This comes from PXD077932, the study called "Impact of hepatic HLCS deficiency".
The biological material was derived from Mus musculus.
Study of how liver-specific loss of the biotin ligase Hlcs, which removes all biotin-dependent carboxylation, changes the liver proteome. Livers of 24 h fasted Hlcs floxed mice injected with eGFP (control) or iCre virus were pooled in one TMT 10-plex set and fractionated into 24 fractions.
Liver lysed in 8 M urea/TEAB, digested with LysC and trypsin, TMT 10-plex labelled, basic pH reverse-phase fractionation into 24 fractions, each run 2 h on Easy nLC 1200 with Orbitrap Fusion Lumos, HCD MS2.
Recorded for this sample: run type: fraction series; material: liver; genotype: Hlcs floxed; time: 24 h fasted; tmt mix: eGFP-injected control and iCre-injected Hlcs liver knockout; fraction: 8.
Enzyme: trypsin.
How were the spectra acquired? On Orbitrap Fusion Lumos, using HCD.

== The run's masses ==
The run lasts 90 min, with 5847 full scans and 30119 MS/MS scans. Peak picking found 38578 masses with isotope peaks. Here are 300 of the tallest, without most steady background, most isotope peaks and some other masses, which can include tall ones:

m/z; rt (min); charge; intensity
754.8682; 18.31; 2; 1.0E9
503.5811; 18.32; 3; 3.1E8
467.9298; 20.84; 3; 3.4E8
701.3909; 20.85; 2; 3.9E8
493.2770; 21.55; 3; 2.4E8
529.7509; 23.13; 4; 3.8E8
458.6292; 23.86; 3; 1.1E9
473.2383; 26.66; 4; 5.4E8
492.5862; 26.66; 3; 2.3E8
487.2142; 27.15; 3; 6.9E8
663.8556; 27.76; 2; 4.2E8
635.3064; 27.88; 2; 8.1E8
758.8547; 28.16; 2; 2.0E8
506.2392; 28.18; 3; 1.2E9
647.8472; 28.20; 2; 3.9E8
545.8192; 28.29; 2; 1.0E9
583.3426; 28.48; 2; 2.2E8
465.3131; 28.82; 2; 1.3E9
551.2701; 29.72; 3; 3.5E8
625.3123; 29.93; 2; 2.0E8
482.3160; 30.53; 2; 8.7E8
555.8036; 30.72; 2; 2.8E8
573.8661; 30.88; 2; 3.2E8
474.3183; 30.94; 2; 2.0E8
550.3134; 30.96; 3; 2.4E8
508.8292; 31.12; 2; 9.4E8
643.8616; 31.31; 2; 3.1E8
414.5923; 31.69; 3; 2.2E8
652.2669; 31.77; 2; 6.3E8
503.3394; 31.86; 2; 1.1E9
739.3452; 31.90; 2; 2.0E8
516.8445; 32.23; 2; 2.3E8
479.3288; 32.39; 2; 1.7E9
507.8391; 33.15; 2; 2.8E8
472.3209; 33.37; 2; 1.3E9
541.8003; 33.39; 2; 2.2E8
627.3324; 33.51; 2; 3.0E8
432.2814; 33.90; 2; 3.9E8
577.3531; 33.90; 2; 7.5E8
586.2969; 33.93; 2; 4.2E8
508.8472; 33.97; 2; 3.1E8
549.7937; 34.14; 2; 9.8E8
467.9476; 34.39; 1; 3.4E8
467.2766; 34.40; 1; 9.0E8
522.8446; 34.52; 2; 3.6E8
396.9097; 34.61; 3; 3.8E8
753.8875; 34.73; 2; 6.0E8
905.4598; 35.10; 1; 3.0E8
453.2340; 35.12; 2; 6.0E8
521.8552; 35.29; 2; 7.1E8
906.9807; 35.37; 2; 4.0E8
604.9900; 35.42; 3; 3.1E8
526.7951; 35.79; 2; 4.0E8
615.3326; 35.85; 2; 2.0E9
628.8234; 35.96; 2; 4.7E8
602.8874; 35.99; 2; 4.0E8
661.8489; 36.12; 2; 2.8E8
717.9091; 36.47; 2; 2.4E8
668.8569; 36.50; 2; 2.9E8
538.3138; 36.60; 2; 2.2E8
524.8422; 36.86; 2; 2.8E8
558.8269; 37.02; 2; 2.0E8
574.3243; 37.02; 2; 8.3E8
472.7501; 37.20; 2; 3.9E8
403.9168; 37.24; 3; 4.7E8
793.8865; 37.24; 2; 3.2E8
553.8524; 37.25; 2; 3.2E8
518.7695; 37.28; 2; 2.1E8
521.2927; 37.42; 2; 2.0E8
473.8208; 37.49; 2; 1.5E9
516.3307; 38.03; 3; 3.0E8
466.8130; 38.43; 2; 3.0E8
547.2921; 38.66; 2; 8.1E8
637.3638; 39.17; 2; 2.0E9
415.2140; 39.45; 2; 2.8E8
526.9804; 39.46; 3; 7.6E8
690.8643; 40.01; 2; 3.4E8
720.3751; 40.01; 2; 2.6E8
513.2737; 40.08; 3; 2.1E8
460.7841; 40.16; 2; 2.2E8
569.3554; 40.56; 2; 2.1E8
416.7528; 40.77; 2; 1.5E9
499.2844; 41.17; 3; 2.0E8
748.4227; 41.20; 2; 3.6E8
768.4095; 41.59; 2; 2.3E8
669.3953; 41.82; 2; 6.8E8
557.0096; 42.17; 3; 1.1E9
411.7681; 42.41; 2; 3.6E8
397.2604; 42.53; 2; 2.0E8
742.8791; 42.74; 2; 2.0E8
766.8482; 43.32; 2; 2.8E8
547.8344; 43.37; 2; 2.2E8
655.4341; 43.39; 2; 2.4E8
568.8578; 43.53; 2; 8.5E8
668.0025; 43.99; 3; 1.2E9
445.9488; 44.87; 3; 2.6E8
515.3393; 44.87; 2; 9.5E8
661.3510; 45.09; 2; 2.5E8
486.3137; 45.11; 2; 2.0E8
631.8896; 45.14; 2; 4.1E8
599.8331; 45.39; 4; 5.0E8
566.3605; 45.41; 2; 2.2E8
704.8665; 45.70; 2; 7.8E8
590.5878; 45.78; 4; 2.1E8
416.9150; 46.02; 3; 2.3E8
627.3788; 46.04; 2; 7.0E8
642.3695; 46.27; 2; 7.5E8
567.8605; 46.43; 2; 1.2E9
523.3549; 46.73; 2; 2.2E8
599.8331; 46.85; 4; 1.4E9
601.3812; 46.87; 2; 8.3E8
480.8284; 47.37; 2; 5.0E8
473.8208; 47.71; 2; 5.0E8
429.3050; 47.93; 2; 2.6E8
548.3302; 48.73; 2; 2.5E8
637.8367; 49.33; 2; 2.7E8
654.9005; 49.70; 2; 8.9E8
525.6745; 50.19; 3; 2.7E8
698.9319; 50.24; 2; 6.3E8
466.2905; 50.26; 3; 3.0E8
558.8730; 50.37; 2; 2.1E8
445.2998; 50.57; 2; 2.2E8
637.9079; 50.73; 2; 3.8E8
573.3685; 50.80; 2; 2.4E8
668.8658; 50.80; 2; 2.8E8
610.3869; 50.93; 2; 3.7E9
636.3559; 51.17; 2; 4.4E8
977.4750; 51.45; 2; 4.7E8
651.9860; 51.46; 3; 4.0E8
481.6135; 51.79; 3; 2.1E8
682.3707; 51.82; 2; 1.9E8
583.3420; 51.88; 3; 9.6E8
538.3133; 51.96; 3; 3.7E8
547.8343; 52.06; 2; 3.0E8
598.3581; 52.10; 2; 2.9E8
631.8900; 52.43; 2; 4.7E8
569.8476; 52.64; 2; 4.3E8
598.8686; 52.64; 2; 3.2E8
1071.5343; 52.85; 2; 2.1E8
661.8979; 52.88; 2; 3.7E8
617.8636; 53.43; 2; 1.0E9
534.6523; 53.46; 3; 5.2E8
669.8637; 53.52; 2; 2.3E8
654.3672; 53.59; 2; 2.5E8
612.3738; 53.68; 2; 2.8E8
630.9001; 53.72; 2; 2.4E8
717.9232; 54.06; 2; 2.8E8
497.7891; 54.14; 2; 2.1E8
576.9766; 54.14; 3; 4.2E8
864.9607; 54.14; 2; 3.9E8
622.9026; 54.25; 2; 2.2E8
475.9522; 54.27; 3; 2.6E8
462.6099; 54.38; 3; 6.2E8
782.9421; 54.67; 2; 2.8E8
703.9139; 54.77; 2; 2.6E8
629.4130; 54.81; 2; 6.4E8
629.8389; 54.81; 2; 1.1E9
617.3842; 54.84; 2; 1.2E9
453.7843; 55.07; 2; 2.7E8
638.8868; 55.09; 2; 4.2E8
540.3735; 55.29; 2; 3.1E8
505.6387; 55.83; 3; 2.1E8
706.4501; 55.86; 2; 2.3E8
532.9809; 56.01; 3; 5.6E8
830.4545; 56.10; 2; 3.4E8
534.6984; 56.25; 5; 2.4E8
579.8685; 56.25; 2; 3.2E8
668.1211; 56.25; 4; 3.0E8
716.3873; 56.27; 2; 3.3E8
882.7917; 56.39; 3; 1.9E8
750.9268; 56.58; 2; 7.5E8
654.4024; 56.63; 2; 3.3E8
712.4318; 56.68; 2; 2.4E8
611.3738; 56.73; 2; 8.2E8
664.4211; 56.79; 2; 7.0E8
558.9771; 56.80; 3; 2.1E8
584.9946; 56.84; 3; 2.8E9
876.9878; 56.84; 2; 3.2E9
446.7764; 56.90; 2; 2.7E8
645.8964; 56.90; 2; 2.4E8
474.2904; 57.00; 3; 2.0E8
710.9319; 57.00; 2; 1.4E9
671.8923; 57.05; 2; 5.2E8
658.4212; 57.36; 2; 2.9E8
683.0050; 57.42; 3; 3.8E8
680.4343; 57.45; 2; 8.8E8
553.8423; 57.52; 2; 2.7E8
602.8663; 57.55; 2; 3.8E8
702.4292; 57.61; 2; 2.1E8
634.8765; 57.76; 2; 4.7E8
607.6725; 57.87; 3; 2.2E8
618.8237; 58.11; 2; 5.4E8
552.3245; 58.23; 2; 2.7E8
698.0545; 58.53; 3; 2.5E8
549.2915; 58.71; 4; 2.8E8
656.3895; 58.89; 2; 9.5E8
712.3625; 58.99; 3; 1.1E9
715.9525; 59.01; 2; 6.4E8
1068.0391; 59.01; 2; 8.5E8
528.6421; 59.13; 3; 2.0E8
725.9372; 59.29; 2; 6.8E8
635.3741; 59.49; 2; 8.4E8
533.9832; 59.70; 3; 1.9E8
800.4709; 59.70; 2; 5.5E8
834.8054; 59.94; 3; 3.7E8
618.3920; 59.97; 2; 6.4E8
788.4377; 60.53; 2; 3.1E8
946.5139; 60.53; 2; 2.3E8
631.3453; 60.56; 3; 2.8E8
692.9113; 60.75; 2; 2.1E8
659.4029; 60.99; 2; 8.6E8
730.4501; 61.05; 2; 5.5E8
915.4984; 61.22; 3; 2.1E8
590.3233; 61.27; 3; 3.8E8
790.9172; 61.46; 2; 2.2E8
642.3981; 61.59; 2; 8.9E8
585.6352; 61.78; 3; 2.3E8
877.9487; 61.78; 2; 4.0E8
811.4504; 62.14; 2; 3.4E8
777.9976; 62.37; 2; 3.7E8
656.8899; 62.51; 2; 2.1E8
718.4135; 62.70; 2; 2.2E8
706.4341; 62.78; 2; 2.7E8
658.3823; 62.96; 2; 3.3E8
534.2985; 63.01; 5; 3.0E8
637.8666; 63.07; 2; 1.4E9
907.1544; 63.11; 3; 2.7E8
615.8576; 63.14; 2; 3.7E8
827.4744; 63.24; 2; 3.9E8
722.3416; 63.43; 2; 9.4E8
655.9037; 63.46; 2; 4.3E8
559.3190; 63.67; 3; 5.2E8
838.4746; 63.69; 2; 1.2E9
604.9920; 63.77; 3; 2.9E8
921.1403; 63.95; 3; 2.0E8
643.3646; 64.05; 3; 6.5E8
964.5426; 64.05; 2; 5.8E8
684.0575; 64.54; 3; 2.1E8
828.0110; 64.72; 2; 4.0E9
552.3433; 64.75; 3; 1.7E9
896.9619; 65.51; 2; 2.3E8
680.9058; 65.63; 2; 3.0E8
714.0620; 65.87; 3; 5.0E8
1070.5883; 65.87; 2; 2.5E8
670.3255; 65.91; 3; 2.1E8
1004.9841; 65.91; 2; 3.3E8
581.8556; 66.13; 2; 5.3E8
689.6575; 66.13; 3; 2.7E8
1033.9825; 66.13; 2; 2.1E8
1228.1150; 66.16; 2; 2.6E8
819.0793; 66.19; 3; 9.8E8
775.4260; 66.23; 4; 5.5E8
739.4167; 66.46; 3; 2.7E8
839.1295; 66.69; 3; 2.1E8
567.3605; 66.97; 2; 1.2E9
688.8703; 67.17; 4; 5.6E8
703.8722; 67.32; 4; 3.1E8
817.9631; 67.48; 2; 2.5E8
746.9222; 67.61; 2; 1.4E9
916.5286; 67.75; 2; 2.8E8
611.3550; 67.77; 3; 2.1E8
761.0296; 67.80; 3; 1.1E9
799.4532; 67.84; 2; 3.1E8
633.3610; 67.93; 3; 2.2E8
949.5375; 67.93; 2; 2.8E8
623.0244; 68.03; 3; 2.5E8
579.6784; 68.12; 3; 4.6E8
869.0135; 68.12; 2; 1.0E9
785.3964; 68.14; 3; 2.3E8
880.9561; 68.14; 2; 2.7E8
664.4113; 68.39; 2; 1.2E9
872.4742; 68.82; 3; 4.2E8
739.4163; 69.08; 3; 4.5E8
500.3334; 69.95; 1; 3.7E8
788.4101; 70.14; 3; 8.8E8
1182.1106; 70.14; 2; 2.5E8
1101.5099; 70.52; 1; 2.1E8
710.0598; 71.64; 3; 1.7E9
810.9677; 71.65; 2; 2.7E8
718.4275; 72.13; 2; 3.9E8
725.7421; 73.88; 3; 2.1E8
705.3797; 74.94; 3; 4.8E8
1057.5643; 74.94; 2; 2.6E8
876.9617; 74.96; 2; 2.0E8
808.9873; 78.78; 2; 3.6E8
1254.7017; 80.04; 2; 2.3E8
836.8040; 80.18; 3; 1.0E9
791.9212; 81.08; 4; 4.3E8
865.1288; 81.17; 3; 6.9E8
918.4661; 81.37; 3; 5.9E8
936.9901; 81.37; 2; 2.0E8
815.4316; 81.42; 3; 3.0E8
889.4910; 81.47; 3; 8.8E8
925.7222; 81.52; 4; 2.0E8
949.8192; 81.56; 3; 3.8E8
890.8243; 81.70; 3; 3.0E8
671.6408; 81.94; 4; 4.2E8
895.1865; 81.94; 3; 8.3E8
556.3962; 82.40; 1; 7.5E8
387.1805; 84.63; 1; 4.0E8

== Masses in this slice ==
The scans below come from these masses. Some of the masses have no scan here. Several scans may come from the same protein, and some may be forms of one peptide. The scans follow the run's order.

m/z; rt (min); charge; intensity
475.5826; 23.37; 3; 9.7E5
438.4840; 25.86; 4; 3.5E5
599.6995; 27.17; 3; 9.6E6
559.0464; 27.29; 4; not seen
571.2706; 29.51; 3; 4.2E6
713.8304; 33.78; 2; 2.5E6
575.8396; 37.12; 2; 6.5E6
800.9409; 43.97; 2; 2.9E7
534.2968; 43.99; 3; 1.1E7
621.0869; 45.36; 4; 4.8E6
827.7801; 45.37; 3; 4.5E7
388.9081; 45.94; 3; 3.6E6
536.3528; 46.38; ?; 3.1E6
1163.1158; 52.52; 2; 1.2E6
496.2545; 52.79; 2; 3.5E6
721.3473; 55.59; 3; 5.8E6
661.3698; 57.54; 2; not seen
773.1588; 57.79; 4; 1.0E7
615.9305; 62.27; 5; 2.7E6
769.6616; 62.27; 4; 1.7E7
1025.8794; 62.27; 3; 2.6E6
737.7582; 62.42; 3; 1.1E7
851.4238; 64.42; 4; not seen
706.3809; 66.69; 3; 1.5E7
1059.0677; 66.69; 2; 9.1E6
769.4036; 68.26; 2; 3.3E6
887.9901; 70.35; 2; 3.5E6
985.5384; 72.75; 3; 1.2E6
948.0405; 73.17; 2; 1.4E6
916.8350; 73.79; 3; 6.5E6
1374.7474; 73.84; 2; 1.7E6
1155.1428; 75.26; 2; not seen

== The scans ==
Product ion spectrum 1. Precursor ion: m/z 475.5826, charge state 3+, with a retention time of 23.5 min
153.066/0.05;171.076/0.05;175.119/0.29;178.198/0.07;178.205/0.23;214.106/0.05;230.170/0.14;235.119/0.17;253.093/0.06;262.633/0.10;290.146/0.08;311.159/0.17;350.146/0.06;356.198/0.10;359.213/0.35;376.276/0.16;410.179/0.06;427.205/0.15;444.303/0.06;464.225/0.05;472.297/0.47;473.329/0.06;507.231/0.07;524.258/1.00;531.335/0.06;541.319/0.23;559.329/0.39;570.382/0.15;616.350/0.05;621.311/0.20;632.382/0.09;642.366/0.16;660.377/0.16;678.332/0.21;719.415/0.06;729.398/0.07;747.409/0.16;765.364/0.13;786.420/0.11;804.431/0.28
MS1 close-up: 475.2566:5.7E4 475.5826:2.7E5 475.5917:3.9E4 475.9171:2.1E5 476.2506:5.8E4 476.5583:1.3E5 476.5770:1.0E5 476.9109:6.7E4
Likeliest peptide: [+229.1629]-ELSTSGPPHDR
ID confidence: 99%
Fragment annotation: 175.119: y1, 290.146: y2, 427.205: y3, 214.106: y3 2+, 524.258: y4, 262.633: y4 2+, 621.311: y5, 311.159: y5 2+, 678.332: y6, 765.364: y7, 359.213: b1, 472.297: b2, 559.329: b3, 660.377: b4, 747.409: b5, 804.431: b6, 410.179: y3-NH3, 507.231: y4-NH3, 541.319: b3-H2O, 642.366: b4-H2O, 729.398: b5-H2O, 786.420: b6-H2O, 444.303: a2, 531.335: a3, 632.382: a4, 719.415: a5, 235.119: int PH, 253.093: int HD, 350.146: int PHD, 230.170: whole tag

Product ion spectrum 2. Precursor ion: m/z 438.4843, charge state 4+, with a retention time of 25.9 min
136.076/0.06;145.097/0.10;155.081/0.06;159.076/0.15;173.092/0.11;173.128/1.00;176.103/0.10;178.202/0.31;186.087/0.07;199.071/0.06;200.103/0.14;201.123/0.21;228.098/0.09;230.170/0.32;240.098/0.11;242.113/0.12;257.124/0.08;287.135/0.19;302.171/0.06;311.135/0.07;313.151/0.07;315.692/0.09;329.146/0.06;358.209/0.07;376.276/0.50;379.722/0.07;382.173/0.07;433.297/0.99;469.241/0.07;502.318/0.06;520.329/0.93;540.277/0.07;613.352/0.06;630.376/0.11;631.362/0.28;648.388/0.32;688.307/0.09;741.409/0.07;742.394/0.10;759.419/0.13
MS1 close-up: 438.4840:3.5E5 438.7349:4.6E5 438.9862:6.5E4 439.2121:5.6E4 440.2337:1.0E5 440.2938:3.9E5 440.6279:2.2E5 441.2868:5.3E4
Likeliest peptide: unidentified

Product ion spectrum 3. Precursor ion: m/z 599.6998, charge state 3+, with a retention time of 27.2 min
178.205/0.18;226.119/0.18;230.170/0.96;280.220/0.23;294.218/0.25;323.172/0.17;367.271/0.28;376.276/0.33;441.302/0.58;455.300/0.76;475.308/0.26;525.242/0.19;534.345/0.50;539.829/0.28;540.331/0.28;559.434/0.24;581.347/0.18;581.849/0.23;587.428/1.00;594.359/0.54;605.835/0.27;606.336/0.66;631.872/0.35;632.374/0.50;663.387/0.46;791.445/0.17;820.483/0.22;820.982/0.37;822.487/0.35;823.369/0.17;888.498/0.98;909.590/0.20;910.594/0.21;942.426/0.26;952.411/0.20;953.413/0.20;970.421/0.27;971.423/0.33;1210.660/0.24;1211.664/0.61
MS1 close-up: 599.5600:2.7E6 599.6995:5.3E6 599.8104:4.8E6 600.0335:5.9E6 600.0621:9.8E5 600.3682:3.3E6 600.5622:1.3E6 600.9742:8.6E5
Likeliest peptide: [+229.1629]-K[+229.1629]PPQPQEGTK[+229.1629]
ID confidence: 99%
Fragment annotation: 376.276: y1, 534.345: y3, 663.387: y4, 791.445: y5, 888.498: y6, 1210.660: y9, 605.835: y9 2+, 587.428: b1, 294.218: b1 2+, 909.590: b4, 455.300: b4 2+, 632.374: b7 2+, 559.434: a1, 226.119: int PQ, 323.172: int PPQ, 230.170: whole tag, 910.594: b4 M+1

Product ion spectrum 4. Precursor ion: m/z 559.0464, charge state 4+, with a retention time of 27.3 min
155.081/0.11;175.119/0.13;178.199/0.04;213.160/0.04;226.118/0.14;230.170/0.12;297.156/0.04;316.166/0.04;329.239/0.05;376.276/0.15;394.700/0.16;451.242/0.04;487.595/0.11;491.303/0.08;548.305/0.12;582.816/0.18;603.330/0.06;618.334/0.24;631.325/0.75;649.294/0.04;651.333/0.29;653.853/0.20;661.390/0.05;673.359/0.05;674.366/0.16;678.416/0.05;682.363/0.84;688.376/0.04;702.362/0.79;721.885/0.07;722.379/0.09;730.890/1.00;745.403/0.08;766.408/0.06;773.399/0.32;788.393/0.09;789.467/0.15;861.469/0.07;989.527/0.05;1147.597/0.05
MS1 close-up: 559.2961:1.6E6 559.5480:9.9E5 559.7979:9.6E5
Likeliest peptide: [+229.1629]-TGGDAAAPGAAGTQAELPHRR
ID confidence: 90%
Fragment annotation: 175.119: y1, 678.416: y5, 582.816: y10 2+, 618.334: y11 2+, 653.853: y12 2+, 682.363: y13 2+, 730.890: y14 2+, 487.595: y14 3+, 766.408: y15 2+, 631.325: b5, 702.362: b6, 773.399: b7, 548.305: y4-NH3, 661.390: y5-NH3, 861.469: y7-NH3, 989.527: y8-NH3, 1147.597: y10-NH3, 673.359: y13-H2O 2+, 721.885: y14-H2O 2+, 722.379: y14-NH3 2+, 603.330: a5, 674.366: a6, 745.403: a7, 155.081: int PG, 226.118: int APG, 297.156: int AAPG, 230.170: whole tag

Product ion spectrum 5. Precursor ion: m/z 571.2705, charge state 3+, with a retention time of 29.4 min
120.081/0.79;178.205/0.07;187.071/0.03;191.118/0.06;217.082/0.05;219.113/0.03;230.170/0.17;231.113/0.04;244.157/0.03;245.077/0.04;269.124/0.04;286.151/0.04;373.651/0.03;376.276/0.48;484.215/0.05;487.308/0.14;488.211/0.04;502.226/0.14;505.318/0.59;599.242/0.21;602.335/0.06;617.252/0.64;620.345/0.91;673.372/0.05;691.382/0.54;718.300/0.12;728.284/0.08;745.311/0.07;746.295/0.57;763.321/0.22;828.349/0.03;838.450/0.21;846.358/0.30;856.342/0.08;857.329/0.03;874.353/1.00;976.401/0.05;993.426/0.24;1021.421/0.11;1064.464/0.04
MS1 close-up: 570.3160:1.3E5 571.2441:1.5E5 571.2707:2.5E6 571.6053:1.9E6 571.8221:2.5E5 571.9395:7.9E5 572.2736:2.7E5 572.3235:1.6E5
Likeliest peptide: ERTDDEQFADEK[+229.1629]
ID confidence: 99%
Fragment annotation: 376.276: y1, 505.318: y2, 620.345: y3, 691.382: y4, 838.450: y5, 286.151: b2, 502.226: b4, 617.252: b5, 746.295: b6, 373.651: b6 2+, 874.353: b7, 1021.421: b8, 487.308: y2-H2O, 244.157: y2-H2O 2+, 602.335: y3-H2O, 673.372: y4-H2O, 269.124: b2-NH3, 484.215: b4-H2O, 599.242: b5-H2O, 728.284: b6-H2O, 856.342: b7-H2O, 857.329: b7-NH3, 718.300: a6, 846.358: a7, 993.426: a8, 187.071: int AD, 191.118: int FA-CO, 217.082: int TD, 219.113: int FA, 245.077: int DE, 488.211: int RTDD, 120.081: imm. F, 230.170: whole tag

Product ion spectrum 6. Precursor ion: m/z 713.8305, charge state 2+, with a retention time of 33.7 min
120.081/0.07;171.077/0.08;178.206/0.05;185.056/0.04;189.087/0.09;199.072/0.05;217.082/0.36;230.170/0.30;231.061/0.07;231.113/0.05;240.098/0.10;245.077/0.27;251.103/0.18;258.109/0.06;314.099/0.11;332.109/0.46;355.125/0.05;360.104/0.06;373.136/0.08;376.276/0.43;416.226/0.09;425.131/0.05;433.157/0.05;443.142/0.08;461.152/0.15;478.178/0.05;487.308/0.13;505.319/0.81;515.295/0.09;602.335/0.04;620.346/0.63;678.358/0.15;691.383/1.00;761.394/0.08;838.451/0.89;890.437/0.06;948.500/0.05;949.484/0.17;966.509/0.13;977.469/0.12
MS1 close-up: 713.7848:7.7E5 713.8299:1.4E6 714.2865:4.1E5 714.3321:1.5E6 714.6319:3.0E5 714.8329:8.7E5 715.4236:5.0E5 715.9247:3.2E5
Compared with scan 5, the neutral mass is about 285.14 Da lighter. Shared peaks include that scan's y1, y2, y3, y4 and y5. Moved by the same mass: that scan's b4 to 217.082 (b2 here), b5 to 332.109 (b3 here), b6 to 461.152 (b4 here).
Likeliest peptide: TDDEQFADEK[+229.1629]
ID confidence: 99%
Fragment annotation: 376.276: y1, 505.319: y2, 620.346: y3, 691.383: y4, 838.451: y5, 966.509: y6, 217.082: b2, 332.109: b3, 461.152: b4, 487.308: y2-H2O, 602.335: y3-H2O, 948.500: y6-H2O, 949.484: y6-NH3, 199.072: b2-H2O, 314.099: b3-H2O, 443.142: b4-H2O, 189.087: a2, 433.157: a4, 231.061: int DD, 240.098: int EQ-H2O, 245.077: int DE, 258.109: int EQ, 355.125: int DEQ-H2O, 360.104: int DDE, 373.136: int DEQ, 120.081: imm. F, 230.170: whole tag

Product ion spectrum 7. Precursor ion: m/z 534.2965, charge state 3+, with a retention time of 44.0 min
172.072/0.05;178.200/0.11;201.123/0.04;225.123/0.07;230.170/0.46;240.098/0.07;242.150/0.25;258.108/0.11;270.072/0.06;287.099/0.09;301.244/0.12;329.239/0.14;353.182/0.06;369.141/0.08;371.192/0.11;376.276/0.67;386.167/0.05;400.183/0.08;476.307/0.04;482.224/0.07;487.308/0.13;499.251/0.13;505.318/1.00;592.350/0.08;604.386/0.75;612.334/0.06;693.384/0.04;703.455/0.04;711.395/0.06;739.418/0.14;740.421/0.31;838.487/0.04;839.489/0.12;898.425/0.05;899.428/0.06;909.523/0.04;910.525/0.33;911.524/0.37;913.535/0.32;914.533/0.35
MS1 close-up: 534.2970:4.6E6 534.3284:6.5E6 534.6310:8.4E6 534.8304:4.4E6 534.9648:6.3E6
Likeliest peptide: LQEQLGNDVVEK[+229.1629]
ID confidence: 99%
Fragment annotation: 376.276: y1, 505.318: y2, 604.386: y3, 703.455: y4, 242.150: b2, 371.192: b3, 499.251: b4, 612.334: b5, 898.425: b8, 487.308: y2-H2O, 225.123: b2-NH3, 353.182: b3-H2O, 482.224: b4-NH3, 172.072: int GN, 240.098: int QE-H2O, 258.108: int QE, 287.099: int GND, 386.167: int QEQ, 400.183: int LGND, 230.170: whole tag

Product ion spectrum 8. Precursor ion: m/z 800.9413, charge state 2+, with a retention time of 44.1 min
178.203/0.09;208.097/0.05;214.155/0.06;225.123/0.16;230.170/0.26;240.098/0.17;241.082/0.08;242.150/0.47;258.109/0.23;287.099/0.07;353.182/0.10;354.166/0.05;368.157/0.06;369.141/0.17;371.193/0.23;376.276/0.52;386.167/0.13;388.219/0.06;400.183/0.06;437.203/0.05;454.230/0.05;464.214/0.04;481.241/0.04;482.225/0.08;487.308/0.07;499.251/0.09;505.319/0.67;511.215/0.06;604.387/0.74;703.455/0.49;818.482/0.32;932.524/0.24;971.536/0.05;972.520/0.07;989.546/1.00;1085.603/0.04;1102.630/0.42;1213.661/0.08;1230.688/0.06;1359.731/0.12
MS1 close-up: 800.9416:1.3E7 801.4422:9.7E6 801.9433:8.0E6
Same neutral mass as scan 7, at another charge and at about the same time. Shared peaks include that scan's b2, b3, b4, y1, y2, y3 and y4.
Likeliest peptide: LQEQLGNDVVEK[+229.1629]
ID confidence: 99%
Fragment annotation: 376.276: y1, 505.319: y2, 604.387: y3, 703.455: y4, 818.482: y5, 932.524: y6, 989.546: y7, 1102.630: y8, 1230.688: y9, 1359.731: y10, 242.150: b2, 371.193: b3, 499.251: b4, 487.308: y2-H2O, 971.536: y7-H2O, 972.520: y7-NH3, 1085.603: y8-NH3, 1213.661: y9-NH3, 225.123: b2-NH3, 353.182: b3-H2O, 354.166: b3-NH3, 481.241: b4-H2O, 482.225: b4-NH3, 214.155: a2, 240.098: int QE-H2O, 258.109: int QE, 287.099: int GND, 368.157: int QEQ-H2O, 386.167: int QEQ, 400.183: int LGND, 230.170: whole tag

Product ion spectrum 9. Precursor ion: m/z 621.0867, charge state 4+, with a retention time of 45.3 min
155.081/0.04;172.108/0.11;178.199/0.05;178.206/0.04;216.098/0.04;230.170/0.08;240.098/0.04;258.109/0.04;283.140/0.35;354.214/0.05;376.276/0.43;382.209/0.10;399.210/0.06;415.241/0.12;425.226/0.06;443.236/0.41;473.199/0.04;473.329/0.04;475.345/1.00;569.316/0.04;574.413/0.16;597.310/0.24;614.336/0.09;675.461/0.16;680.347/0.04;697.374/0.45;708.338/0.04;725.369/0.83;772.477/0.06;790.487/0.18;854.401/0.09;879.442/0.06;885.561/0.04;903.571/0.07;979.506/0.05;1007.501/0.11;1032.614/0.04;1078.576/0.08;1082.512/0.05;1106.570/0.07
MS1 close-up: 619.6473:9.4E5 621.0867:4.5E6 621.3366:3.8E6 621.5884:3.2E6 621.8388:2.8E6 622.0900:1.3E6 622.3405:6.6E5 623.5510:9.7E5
Likeliest peptide: RGAGTPGQPGQVSQQELDTVVK[+229.1629]
ID confidence: 99%
Fragment annotation: 376.276: y1, 475.345: y2, 574.413: y3, 675.461: y4, 790.487: y5, 903.571: y6, 1032.614: y7, 443.236: b5, 597.310: b7, 725.369: b8, 879.442: b10, 1007.501: b11, 1106.570: b12, 772.477: y5-H2O, 885.561: y6-H2O, 425.226: b5-H2O, 708.338: b8-NH3, 415.241: a5, 569.316: a7, 697.374: a8, 979.506: a11, 1078.576: a12, 155.081: int PG, 216.098: int SQ, 240.098: int QE-H2O, 258.109: int QE, 283.140: int PGQ, 382.209: int PGQV, 473.199: int SQQE, 230.170: whole tag

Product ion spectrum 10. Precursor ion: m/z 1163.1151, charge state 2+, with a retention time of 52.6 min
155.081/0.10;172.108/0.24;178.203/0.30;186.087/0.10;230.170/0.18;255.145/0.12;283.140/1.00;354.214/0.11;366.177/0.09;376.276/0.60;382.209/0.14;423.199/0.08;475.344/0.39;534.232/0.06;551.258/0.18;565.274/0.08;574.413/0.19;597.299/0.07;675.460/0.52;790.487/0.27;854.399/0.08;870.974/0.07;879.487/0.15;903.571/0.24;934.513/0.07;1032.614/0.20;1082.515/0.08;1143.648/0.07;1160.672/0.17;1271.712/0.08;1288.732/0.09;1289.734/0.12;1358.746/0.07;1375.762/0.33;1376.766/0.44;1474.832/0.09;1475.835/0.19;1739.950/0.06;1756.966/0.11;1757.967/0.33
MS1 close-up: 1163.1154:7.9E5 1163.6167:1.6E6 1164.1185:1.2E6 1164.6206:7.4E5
Relative to scan 9, this peptide measures about 156.10 Da lighter. Shared peaks include that scan's y1, y2, y3, y4, y5, y6 and y7.
Likeliest peptide: GAGTPGQPGQVSQQELDTVVK[+229.1629]
ID confidence: 99%
Fragment annotation: 376.276: y1, 475.344: y2, 574.413: y3, 675.460: y4, 790.487: y5, 903.571: y6, 1032.614: y7, 1160.672: y8, 1288.732: y9, 1375.762: y10, 1474.832: y11, 1756.966: y14, 186.087: b3, 1143.648: y8-NH3, 1271.712: y9-NH3, 1358.746: y10-NH3, 1739.950: y14-NH3, 366.177: b5-H2O, 423.199: b6-H2O, 551.258: b7-H2O, 155.081: int PG, 283.140: int PGQ, 382.209: int PGQV, 565.274: int PGQPGQ, 597.299: int PGQVSQ, 230.170: whole tag, 1289.734: y9 M+1, 1376.766: y10 M+1

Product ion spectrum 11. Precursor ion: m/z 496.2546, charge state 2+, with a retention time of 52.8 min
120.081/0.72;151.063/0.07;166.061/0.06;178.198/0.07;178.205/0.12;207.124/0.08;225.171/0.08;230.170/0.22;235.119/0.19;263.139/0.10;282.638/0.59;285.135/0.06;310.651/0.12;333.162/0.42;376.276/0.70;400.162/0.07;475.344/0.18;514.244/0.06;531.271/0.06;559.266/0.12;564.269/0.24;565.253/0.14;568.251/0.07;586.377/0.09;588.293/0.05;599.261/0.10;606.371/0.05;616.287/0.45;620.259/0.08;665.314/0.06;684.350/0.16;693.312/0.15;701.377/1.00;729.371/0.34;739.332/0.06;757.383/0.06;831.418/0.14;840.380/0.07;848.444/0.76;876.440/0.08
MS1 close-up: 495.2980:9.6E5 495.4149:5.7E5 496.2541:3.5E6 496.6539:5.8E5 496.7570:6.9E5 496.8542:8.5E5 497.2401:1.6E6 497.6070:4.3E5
Likeliest peptide: RIC[+57.0215]EGLFP
ID confidence: 98%
Fragment annotation: 263.139: y2, 559.266: b4, 616.287: b5, 729.371: b6, 876.440: b7, 599.261: b5-NH3, 531.271: a4, 588.293: a5, 701.377: a6, 848.444: a7, 120.081: imm. F

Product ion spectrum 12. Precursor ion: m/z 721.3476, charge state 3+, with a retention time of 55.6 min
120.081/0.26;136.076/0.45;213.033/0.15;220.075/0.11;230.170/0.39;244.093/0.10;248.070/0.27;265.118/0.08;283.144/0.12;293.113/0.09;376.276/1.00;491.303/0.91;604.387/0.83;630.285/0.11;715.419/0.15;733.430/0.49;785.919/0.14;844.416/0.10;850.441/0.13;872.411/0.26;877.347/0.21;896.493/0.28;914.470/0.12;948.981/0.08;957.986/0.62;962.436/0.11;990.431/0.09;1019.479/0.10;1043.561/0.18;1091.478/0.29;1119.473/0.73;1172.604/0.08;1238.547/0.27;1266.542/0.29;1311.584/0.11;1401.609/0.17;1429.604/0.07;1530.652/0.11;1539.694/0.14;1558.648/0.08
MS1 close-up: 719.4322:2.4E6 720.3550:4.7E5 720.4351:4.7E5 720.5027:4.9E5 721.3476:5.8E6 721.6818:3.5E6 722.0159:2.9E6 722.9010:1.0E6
Likeliest peptide: SC[+57.0215]SQEERIEFYELDK[+229.1629]
ID confidence: 99%
Fragment annotation: 376.276: y1, 491.303: y2, 604.387: y3, 733.430: y4, 896.493: y5, 1043.561: y6, 1172.604: y7, 785.919: y10 2+, 850.441: y11 2+, 914.470: y12 2+, 957.986: y13 2+, 248.070: b2, 877.347: b7, 990.431: b8, 1119.473: b9, 1266.542: b10, 1429.604: b11, 1558.648: b12, 715.419: y4-H2O, 948.981: y13-H2O 2+, 220.075: a2, 962.436: a8, 1091.478: a9, 1238.547: a10, 1401.609: a11, 1530.652: a12, 265.118: int YE-CO, 293.113: int YE, 120.081: imm. F, 136.076: imm. Y, 230.170: whole tag

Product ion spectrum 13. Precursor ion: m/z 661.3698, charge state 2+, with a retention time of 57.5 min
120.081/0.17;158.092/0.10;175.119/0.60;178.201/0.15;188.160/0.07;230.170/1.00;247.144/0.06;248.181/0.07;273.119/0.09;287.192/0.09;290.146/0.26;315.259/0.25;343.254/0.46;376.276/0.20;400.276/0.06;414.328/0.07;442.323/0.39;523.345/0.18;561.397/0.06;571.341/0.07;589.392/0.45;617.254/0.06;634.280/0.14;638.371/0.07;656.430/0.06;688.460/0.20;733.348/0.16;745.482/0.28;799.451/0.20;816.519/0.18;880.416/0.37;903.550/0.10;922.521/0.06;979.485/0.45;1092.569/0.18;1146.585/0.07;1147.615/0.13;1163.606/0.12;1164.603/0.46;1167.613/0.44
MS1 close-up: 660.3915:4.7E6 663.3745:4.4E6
Likeliest peptide: [+229.1629]-LVFVGASEDR
ID confidence: 99%
Fragment annotation: 175.119: y1, 290.146: y2, 634.280: y6, 733.348: y7, 880.416: y8, 979.485: y9, 343.254: b1, 442.323: b2, 589.392: b3, 688.460: b4, 745.482: b5, 816.519: b6, 903.550: b7, 1147.615: b9, 158.092: y1-NH3, 273.119: y2-NH3, 617.254: y6-NH3, 315.259: a1, 414.328: a2, 561.397: a3, 247.144: int VF, 120.081: imm. F, 230.170: whole tag

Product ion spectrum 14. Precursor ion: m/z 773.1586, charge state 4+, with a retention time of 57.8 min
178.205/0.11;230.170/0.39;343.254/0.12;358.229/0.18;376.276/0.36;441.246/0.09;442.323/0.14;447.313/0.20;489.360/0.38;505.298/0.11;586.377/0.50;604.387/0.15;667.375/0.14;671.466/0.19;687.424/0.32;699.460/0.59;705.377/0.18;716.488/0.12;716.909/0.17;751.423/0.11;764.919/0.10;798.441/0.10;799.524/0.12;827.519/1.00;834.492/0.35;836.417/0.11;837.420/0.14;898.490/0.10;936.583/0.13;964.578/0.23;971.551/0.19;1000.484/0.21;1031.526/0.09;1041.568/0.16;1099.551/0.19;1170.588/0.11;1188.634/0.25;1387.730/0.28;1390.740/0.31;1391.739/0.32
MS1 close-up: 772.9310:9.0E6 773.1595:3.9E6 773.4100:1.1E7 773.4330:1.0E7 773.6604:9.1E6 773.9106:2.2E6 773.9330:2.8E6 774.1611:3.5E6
Likeliest peptide: [+229.1629]-LVSGIQHPGSAGVYETTQHFM[+15.9949]DIK[+229.1629]
ID confidence: 99%
Fragment annotation: 376.276: y1, 489.360: y2, 604.387: y3, 751.423: y4, 898.490: y5, 343.254: b1, 442.323: b2, 586.377: b4, 699.460: b5, 827.519: b6, 964.578: b7, 667.375: b12 2+, 716.909: b13 2+, 798.441: b14 2+, 687.424: y4-CH4SO, 834.492: y5-CH4SO, 971.551: y6-CH4SO, 671.466: a5, 799.524: a6, 936.583: a7, 230.170: whole tag

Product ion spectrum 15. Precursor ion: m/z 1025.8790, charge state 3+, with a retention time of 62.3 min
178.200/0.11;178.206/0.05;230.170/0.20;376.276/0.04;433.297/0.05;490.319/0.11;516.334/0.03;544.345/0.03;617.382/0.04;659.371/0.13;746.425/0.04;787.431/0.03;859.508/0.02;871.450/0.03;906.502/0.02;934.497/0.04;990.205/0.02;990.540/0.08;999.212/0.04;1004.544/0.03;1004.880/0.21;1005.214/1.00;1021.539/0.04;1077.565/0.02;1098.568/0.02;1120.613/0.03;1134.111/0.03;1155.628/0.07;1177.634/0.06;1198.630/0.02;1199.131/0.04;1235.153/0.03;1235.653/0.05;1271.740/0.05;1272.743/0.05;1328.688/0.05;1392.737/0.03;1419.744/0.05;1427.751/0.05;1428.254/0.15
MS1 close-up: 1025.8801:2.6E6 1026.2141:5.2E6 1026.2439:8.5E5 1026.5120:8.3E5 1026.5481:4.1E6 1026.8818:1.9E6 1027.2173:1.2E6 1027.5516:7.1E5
Likeliest peptide: K[+229.1629]WDQFYSETLGRPTTLIETM[+15.9949]GK[+229.1629]
ID confidence: 70%
Lower-ranked matches: [+229.1629]-KWDQFYSETLGRPTTLIETM[+15.9949]GK[+229.1629] 20%
The peaks do not settle the modification site.
Fragment annotation for the first candidate: 376.276: y1, 433.297: y2, 746.425: y11 2+, 544.345: b2, 659.371: b3, 787.431: b4, 934.497: b5, 516.334: y3-CH4SO, 617.382: y4-CH4SO, 859.508: y6-CH4SO, 1120.613: y8-NH3, 1271.740: y10-CH4SO, 906.502: a5, 1004.544: precursor-CH4SO 3+, 230.170: whole tag, 1272.743: y10-CH4SO M+1

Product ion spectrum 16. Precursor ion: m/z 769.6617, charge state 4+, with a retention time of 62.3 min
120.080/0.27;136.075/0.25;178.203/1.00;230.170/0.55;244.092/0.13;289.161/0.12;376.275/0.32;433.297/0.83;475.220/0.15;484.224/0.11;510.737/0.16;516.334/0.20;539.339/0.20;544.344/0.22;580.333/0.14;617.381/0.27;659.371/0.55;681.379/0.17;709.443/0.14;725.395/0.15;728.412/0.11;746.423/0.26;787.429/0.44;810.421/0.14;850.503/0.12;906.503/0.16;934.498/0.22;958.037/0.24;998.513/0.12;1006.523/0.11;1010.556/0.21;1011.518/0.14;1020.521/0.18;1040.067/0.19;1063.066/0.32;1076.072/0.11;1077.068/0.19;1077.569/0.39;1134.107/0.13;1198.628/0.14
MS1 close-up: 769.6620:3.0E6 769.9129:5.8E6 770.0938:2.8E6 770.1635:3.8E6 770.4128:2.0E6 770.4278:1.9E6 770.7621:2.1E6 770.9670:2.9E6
Likeliest peptide: K[+229.1629]WDQFYSETLGRPTTLIETM[+15.9949]GK[+229.1629]
ID confidence: 99%
Fragment annotation: 376.275: y1, 433.297: y2, 580.333: y3, 681.379: y4, 810.421: y5, 746.423: y11 2+, 544.344: b2, 659.371: b3, 787.429: b4, 934.498: b5, 1020.521: b15 2+, 1077.068: b16 2+, 516.334: y3-CH4SO, 617.381: y4-CH4SO, 1011.518: b15-H2O 2+, 906.503: a5, 244.092: int DQ, 120.080: imm. F, 136.075: imm. Y, 230.170: whole tag, 1077.569: b16 2+ M+1

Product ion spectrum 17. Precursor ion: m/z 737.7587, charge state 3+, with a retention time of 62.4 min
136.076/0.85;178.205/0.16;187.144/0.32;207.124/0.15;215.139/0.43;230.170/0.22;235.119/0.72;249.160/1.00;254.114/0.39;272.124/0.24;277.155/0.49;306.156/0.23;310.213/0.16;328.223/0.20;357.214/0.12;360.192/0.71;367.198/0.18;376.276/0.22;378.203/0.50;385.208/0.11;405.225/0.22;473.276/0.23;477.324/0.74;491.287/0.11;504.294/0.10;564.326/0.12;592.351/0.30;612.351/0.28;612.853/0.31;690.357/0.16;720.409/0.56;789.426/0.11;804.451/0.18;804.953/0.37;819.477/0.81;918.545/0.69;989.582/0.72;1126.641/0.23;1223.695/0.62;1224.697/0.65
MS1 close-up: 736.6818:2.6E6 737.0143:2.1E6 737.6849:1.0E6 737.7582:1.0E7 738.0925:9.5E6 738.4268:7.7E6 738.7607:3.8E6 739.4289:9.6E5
Likeliest peptide: YITLLPSSLPHAVVQDTK[+229.1629]
ID confidence: 99%
Fragment annotation: 376.276: y1, 477.324: y2, 592.351: y3, 720.409: y4, 819.477: y5, 918.545: y6, 989.582: y7, 1126.641: y8, 1223.695: y9, 612.351: y9 2+, 804.451: y13 2+, 277.155: b2, 378.203: b3, 491.287: b4, 360.192: b3-H2O, 473.276: b4-H2O, 249.160: a2, 187.144: int IT-CO, 207.124: int PH-CO, 215.139: int IT, 235.119: int PH, 254.114: int PSS-H2O, 272.124: int PSS, 306.156: int PHA, 310.213: int ITL-H2O, 328.223: int ITL, 385.208: int LPSS, 405.225: int PHAV, 504.294: int PHAVV, 136.076: imm. Y, 230.170: whole tag, 612.853: y9 2+ M+1, 1224.697: y9 M+1

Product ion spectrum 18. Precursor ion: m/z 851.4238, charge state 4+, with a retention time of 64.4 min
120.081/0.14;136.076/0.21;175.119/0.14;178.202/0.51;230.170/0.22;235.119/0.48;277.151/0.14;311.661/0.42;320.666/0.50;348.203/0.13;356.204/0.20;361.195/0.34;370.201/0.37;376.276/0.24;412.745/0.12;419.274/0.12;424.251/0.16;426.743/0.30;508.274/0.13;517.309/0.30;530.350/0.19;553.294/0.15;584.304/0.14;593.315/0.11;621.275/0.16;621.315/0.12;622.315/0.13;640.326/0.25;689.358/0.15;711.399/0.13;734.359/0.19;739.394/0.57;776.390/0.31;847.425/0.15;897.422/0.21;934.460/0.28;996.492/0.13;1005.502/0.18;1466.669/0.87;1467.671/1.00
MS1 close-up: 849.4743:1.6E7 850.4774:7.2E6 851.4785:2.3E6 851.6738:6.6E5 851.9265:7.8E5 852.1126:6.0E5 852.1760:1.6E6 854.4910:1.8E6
Likeliest peptide: [+229.1629]-GHESVIYSTIWSPHIPGC[+57.0215]FASASGDQTLR
ID confidence: 99%
Fragment annotation: 175.119: y1, 517.309: y4, 689.358: y6, 776.390: y7, 847.425: y8, 934.460: y9, 1005.502: y10, 1466.669: y14, 424.251: b2, 553.294: b3, 277.151: b3 2+, 640.326: b4, 320.666: b4 2+, 739.394: b5, 370.201: b5 2+, 426.743: b6 2+, 508.274: b7 2+, 622.315: b4-H2O, 311.661: b4-H2O 2+, 361.195: b5-H2O 2+, 593.315: b9-H2O 2+, 711.399: a5, 235.119: int PH, 348.203: int PHI, 120.081: imm. F, 136.076: imm. Y, 230.170: whole tag, 1467.671: y14 M+1

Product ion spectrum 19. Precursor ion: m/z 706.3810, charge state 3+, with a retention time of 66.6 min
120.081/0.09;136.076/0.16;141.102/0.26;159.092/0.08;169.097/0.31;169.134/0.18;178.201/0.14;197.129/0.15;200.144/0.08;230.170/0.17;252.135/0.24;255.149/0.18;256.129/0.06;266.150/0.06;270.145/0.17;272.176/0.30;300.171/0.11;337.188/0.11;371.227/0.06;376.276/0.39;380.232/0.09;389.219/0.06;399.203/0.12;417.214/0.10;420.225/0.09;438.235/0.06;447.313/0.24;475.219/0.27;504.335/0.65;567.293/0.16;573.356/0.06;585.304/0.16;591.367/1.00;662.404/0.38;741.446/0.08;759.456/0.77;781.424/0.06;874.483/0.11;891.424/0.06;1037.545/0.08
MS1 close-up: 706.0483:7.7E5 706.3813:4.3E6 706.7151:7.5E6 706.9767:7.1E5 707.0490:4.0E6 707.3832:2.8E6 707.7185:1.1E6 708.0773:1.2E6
Likeliest peptide: WLPAPATFPVYDPASGAK[+229.1629]
ID confidence: 99%
Fragment annotation: 376.276: y1, 447.313: y2, 504.335: y3, 591.367: y4, 662.404: y5, 759.456: y6, 380.232: y6 2+, 874.483: y7, 1037.545: y8, 300.171: b2, 573.356: y4-H2O, 741.446: y6-H2O, 371.227: y6-H2O 2+, 272.176: a2, 141.102: int PA-CO, 169.097: int PA, 169.134: int PV-CO, 197.129: int PV, 252.135: int PAT-H2O, 256.129: int PAS, 266.150: int PAP, 270.145: int PAT, 337.188: int PAPA, 417.214: int PATF, 438.235: int PAPAT, 475.219: int PVYD, 585.304: int PAPATF, 120.081: imm. F, 136.076: imm. Y, 159.092: imm. W, 230.170: whole tag

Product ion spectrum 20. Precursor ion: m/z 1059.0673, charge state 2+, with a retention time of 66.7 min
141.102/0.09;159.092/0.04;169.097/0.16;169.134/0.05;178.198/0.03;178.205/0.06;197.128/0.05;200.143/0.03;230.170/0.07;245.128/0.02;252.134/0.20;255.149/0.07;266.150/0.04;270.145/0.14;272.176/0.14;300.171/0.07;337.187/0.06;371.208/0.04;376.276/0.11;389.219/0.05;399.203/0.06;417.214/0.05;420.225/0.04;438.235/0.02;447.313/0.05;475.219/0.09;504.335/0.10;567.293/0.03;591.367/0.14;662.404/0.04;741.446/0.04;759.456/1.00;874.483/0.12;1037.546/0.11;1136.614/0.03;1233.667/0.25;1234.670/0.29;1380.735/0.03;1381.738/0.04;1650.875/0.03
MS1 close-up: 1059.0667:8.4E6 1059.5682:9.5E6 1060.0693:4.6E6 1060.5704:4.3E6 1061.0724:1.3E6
The same neutral mass as scan 19, in a different charge state and at about the same time. Recurring here: scan 19's y1, y2, y3, y4, y5, y6, y7 and y8.
Likeliest peptide: WLPAPATFPVYDPASGAK[+229.1629]
ID confidence: 99%
Fragment annotation: 376.276: y1, 447.313: y2, 504.335: y3, 591.367: y4, 662.404: y5, 759.456: y6, 874.483: y7, 1037.546: y8, 1136.614: y9, 1233.667: y10, 1380.735: y11, 300.171: b2, 741.446: y6-H2O, 272.176: a2, 141.102: int PA-CO, 169.097: int PA, 169.134: int PV-CO, 197.128: int PV, 245.128: int FP, 252.134: int PAT-H2O, 266.150: int PAP, 270.145: int PAT, 337.187: int PAPA, 417.214: int PATF, 438.235: int PAPAT, 475.219: int PVYD, 159.092: imm. W, 230.170: whole tag, 1234.670: y10 M+1

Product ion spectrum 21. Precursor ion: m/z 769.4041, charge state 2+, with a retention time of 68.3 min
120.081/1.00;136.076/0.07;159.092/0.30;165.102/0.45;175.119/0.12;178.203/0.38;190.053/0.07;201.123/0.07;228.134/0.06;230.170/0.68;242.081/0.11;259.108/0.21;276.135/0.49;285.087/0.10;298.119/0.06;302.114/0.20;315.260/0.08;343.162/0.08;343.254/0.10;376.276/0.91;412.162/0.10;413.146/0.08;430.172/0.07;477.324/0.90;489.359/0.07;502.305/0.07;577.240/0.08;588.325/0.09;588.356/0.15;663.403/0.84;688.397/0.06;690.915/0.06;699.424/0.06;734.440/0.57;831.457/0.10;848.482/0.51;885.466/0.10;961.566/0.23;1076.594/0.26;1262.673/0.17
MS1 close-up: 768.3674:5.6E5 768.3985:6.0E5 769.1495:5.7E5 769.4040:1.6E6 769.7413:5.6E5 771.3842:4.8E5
Likeliest peptide: FQWDLNAWTK[+229.1629]
ID confidence: 99%
Fragment annotation: 376.276: y1, 477.324: y2, 663.403: y3, 734.440: y4, 848.482: y5, 961.566: y6, 1076.594: y7, 1262.673: y8, 276.135: b2, 577.240: b4, 831.457: y5-NH3, 259.108: b2-NH3, 228.134: int LN, 302.114: int WD, 343.162: int DLN, 430.172: int QWD, 120.081: imm. F, 159.092: imm. W, 230.170: whole tag

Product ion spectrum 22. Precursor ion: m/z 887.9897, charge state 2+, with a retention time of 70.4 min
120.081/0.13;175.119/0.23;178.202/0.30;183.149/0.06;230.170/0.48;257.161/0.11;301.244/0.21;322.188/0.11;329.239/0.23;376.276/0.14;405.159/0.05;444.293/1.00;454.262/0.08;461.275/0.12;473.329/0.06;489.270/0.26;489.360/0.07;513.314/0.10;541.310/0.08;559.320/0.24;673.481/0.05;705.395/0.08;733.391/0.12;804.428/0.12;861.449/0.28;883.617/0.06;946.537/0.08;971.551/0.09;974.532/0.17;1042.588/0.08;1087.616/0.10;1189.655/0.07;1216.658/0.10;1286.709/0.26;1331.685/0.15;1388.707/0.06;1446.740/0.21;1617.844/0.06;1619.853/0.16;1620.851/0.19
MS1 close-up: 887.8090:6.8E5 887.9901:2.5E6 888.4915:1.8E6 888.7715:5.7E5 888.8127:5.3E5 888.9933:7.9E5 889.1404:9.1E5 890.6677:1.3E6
Likeliest peptide: [+229.1629]-VC[+57.0215]PFAGILEN[+0.9840]GIVR
ID confidence: 99%
Fragment annotation: 175.119: y1, 444.293: y4, 559.320: y5, 971.551: y9, 1042.588: y10, 1189.655: y11, 1286.709: y12, 1446.740: y13, 329.239: b1, 489.270: b2, 733.391: b4, 804.428: b5, 861.449: b6, 974.532: b7, 1087.616: b8, 1216.658: b9, 1331.685: b10, 1388.707: b11, 257.161: y2-NH3, 301.244: a1, 461.275: a2, 705.395: a4, 946.537: a7, 405.159: int C[+57.0215]PF, 120.081: imm. F, 230.170: whole tag

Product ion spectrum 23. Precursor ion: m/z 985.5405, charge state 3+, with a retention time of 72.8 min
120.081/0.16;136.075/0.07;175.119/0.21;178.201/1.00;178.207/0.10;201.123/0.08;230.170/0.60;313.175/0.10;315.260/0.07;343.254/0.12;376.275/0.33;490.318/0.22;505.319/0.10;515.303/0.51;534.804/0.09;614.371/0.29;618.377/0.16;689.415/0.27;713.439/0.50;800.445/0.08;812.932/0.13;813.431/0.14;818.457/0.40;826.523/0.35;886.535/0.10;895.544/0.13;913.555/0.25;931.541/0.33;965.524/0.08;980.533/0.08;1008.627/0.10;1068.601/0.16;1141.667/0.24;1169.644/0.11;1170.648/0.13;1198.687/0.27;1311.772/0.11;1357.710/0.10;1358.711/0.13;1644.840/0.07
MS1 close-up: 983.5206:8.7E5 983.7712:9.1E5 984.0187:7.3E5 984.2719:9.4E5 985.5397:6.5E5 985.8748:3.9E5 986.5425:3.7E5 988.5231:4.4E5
Likeliest peptide: [+229.1629]-IGDVVLSIDGISAQGMTHLEAQNK[+229.1629]
ID confidence: 99%
Fragment annotation: 376.275: y1, 490.318: y2, 618.377: y3, 689.415: y4, 818.457: y5, 931.541: y6, 1068.601: y7, 534.804: y7 2+, 1169.644: y8, 1357.710: y10, 343.254: b1, 515.303: b3, 614.371: b4, 713.439: b5, 826.523: b6, 913.555: b7, 1141.667: b9, 1198.687: b10, 1311.772: b11, 800.445: y5-H2O, 895.544: b7-H2O, 1008.627: b8-H2O, 315.260: a1, 201.123: int LS, 230.170: whole tag, 1170.648: y8 M+1, 1358.711: y10 M+1

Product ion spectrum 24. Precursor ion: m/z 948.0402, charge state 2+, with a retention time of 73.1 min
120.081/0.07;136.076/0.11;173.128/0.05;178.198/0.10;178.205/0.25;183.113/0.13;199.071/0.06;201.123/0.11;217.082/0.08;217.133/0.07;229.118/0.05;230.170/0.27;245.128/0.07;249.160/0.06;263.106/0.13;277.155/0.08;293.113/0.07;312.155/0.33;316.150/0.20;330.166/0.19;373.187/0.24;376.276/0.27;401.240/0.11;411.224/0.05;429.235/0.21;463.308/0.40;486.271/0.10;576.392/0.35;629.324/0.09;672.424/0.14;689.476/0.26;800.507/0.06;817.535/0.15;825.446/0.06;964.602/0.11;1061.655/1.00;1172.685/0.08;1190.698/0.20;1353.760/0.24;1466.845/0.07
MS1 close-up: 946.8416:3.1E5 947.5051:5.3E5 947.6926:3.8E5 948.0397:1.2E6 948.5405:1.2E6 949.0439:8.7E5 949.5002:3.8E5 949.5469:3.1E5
Likeliest peptide: LSEVIYEPFQLLSK[+229.1629]
ID confidence: 99%
Fragment annotation: 376.276: y1, 463.308: y2, 576.392: y3, 689.476: y4, 817.535: y5, 964.602: y6, 1061.655: y7, 1190.698: y8, 1353.760: y9, 1466.845: y10, 201.123: b2, 330.166: b3, 429.235: b4, 800.507: y5-NH3, 1172.685: y8-H2O, 183.113: b2-H2O, 312.155: b3-H2O, 411.224: b4-H2O, 173.128: a2, 401.240: a4, 199.071: int SE-H2O, 217.082: int SE, 217.133: int PF-CO, 229.118: int EV, 245.128: int PF, 249.160: int IY-CO, 277.155: int IY, 293.113: int YE, 316.150: int SEV, 373.187: int PFQ, 486.271: int PFQL, 120.081: imm. F, 136.076: imm. Y, 230.170: whole tag

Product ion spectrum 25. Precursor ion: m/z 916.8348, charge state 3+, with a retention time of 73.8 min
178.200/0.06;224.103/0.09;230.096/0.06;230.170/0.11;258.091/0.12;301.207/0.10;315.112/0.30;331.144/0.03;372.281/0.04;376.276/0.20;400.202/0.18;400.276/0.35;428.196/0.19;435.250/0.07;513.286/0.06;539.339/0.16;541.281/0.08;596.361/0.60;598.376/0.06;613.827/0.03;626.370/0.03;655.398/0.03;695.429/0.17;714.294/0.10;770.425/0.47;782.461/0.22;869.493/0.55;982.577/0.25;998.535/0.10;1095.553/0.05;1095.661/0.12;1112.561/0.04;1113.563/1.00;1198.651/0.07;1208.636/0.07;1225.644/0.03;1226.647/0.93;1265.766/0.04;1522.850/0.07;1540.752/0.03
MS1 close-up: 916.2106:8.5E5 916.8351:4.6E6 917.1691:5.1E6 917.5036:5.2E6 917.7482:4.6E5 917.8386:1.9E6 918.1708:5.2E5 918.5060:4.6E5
Likeliest peptide: [+229.1629]-AVPTGDVEDLPC[+57.0215]GLLLSSVGYK[+229.1629]
ID confidence: 99%
Fragment annotation: 376.276: y1, 539.339: y2, 596.361: y3, 695.429: y4, 782.461: y5, 435.250: y6 2+, 982.577: y7, 1095.661: y8, 1265.766: y10, 1522.850: y12, 301.207: b1, 400.276: b2, 598.376: b4, 655.398: b5, 770.425: b6, 869.493: b7, 998.535: b8, 1113.563: b9, 1226.647: b10, 1540.752: b13, 1095.553: b9-H2O, 1208.636: b10-H2O, 372.281: a2, 1198.651: a10, 230.096: int PC[+57.0215]-CO, 258.091: int PC[+57.0215], 315.112: int PC[+57.0215]G, 331.144: int C[+57.0215]GL, 428.196: int LPC[+57.0215]G, 541.281: int PC[+57.0215]GLL, 230.170: whole tag

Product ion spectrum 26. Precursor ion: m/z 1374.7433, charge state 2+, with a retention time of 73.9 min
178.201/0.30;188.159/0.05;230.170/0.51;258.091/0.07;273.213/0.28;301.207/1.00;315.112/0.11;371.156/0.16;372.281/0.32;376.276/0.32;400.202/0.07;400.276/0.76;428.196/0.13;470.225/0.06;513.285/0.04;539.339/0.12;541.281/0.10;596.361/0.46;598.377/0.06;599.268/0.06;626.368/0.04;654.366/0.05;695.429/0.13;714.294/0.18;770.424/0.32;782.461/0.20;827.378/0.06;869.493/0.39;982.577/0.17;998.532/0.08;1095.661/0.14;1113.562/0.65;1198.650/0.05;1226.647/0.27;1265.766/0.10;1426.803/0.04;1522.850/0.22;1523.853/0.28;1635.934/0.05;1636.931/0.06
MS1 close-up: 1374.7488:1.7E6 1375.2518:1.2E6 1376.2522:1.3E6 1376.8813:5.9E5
Same neutral mass as scan 25, in a different charge state and at about the same time. The peaks in common include that scan's y2, y3, y4, y5, y7, y8, y10 and y12.
Likeliest peptide: [+229.1629]-AVPTGDVEDLPC[+57.0215]GLLLSSVGYK[+229.1629]
ID confidence: 99%
Fragment annotation: 376.276: y1, 539.339: y2, 596.361: y3, 695.429: y4, 782.461: y5, 982.577: y7, 1095.661: y8, 1265.766: y10, 1522.850: y12, 1635.934: y13, 301.207: b1, 400.276: b2, 598.377: b4, 770.424: b6, 869.493: b7, 998.532: b8, 1113.562: b9, 1226.647: b10, 273.213: a1, 372.281: a2, 1198.650: a10, 258.091: int PC[+57.0215], 315.112: int PC[+57.0215]G, 371.156: int PTGD, 428.196: int LPC[+57.0215]G, 470.225: int PTGDV, 541.281: int PC[+57.0215]GLL, 599.268: int PTGDVE, 654.366: int PC[+57.0215]GLLL, 230.170: whole tag, 1523.853: y12 M+1, 1636.931: y13 M+1

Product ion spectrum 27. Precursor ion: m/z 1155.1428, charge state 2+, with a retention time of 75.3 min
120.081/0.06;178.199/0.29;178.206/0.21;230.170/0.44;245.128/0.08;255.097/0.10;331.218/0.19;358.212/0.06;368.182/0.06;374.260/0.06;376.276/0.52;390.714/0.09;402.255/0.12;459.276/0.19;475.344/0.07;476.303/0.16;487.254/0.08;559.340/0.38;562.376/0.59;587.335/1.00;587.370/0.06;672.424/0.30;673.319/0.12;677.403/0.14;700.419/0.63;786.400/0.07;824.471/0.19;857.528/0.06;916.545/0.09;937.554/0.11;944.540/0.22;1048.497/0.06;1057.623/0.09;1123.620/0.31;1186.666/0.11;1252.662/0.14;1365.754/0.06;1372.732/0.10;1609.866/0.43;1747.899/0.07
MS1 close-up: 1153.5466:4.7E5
Likeliest peptide: [+229.1629]-TAGQLPFLEGEIFDSVK[+229.1629]
ID confidence: 99%
Fragment annotation: 376.276: y1, 475.344: y2, 562.376: y3, 677.403: y4, 824.471: y5, 937.554: y6, 1123.620: y8, 1252.662: y9, 1365.754: y10, 1609.866: y12, 331.218: b1, 402.255: b2, 459.276: b3, 587.335: b4, 700.419: b5, 944.540: b7, 1057.623: b8, 1186.666: b9, 1372.732: b11, 1747.899: b14, 374.260: a2, 559.340: a4, 672.424: a5, 916.545: a7, 245.128: int PF, 358.212: int LPF, 487.254: int PFLE, 673.319: int PFLEGE, 120.081: imm. F, 230.170: whole tag

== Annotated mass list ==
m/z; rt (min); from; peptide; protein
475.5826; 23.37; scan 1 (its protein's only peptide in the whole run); [+229.1629]-ELSTSGPPHDR; Eif2ak2 (rests on one peptide)
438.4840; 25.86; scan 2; unknown; -
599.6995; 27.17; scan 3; [+229.1629]-K[+229.1629]PPQPQEGTK[+229.1629]; Tex2
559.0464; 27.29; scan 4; [+229.1629]-TGGDAAAPGAAGTQAELPHRR; Lman1
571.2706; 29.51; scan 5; ERTDDEQFADEK[+229.1629]; Cab39l
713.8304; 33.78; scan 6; TDDEQFADEK[+229.1629]; Cab39l
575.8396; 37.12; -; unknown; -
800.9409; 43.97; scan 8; LQEQLGNDVVEK[+229.1629]; Pmm2
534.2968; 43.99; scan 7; LQEQLGNDVVEK[+229.1629]; Pmm2
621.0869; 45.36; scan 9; RGAGTPGQPGQVSQQELDTVVK[+229.1629]; Lman1
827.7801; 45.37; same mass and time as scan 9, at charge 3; RGAGTPGQPGQVSQQELDTVVK[+229.1629]; Lman1
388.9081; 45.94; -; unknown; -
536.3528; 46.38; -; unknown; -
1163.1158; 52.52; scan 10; GAGTPGQPGQVSQQELDTVVK[+229.1629]; Lman1
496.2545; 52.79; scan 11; RIC[+57.0215]EGLFP; Pmm2
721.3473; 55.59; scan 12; SC[+57.0215]SQEERIEFYELDK[+229.1629]; Pmm2
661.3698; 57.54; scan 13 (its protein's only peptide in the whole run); [+229.1629]-LVFVGASEDR; Pex6 (rests on one peptide)
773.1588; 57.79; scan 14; [+229.1629]-LVSGIQHPGSAGVYETTQHFM[+15.9949]DIK[+229.1629]; Lman1
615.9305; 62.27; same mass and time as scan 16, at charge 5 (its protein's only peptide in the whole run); K[+229.1629]WDQFYSETLGRPTTLIETM[+15.9949]GK[+229.1629]; Ugt2b36 (rests on one peptide)
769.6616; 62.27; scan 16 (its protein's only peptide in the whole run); K[+229.1629]WDQFYSETLGRPTTLIETM[+15.9949]GK[+229.1629]; Ugt2b36 (rests on one peptide)
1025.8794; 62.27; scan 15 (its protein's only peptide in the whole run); K[+229.1629]WDQFYSETLGRPTTLIETM[+15.9949]GK[+229.1629] (site uncertain); Ugt2b36 (rests on one peptide)
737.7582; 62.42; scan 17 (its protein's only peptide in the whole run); YITLLPSSLPHAVVQDTK[+229.1629]; Cyp2c23 (rests on one peptide)
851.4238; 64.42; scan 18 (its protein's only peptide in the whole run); [+229.1629]-GHESVIYSTIWSPHIPGC[+57.0215]FASASGDQTLR; Pex7 (rests on one peptide)
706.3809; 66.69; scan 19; WLPAPATFPVYDPASGAK[+229.1629]; Aldh5a1
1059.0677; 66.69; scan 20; WLPAPATFPVYDPASGAK[+229.1629]; Aldh5a1
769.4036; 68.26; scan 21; FQWDLNAWTK[+229.1629]; Trim28
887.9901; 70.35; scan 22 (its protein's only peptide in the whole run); [+229.1629]-VC[+57.0215]PFAGILEN[+0.9840]GIVR; Apoh (rests on one peptide)
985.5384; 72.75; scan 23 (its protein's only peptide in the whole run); [+229.1629]-IGDVVLSIDGISAQGMTHLEAQNK[+229.1629]; Pdlim5 (rests on one peptide)
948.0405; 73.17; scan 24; LSEVIYEPFQLLSK[+229.1629]; Tex2
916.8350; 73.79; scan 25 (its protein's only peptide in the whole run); [+229.1629]-AVPTGDVEDLPC[+57.0215]GLLLSSVGYK[+229.1629]; Fdxr (rests on one peptide)
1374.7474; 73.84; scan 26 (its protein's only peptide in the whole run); [+229.1629]-AVPTGDVEDLPC[+57.0215]GLLLSSVGYK[+229.1629]; Fdxr (rests on one peptide)
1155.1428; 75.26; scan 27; [+229.1629]-TAGQLPFLEGEIFDSVK[+229.1629]; Entpd5

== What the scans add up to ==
- Scans 3 and 24: 2 peptides of Testis-expressed protein 2 (Tex2, Q6ZPJ0). These scans cover residues 293-306 and 671-680 of its 1128 residues.
- Scans 4, 9, 10 and 14: 4 peptides of Protein ERGIC-53 (Lman1, Q9D0F3). These scans cover residues 33-53, 381-402 and 424-447 of its 517 residues.
- Scans 5 and 6: 2 peptides of Calcium-binding protein 39-like (Cab39l, Q9DB16). These scans cover residues 311-322 of its 337 residues.
- Scans 7, 8, 11 and 12: 3 peptides of Phosphomannomutase 2 (Pmm2, Q9Z2M7). These scans cover residues 48-59, 131-145 and 235-242 of its 242 residues.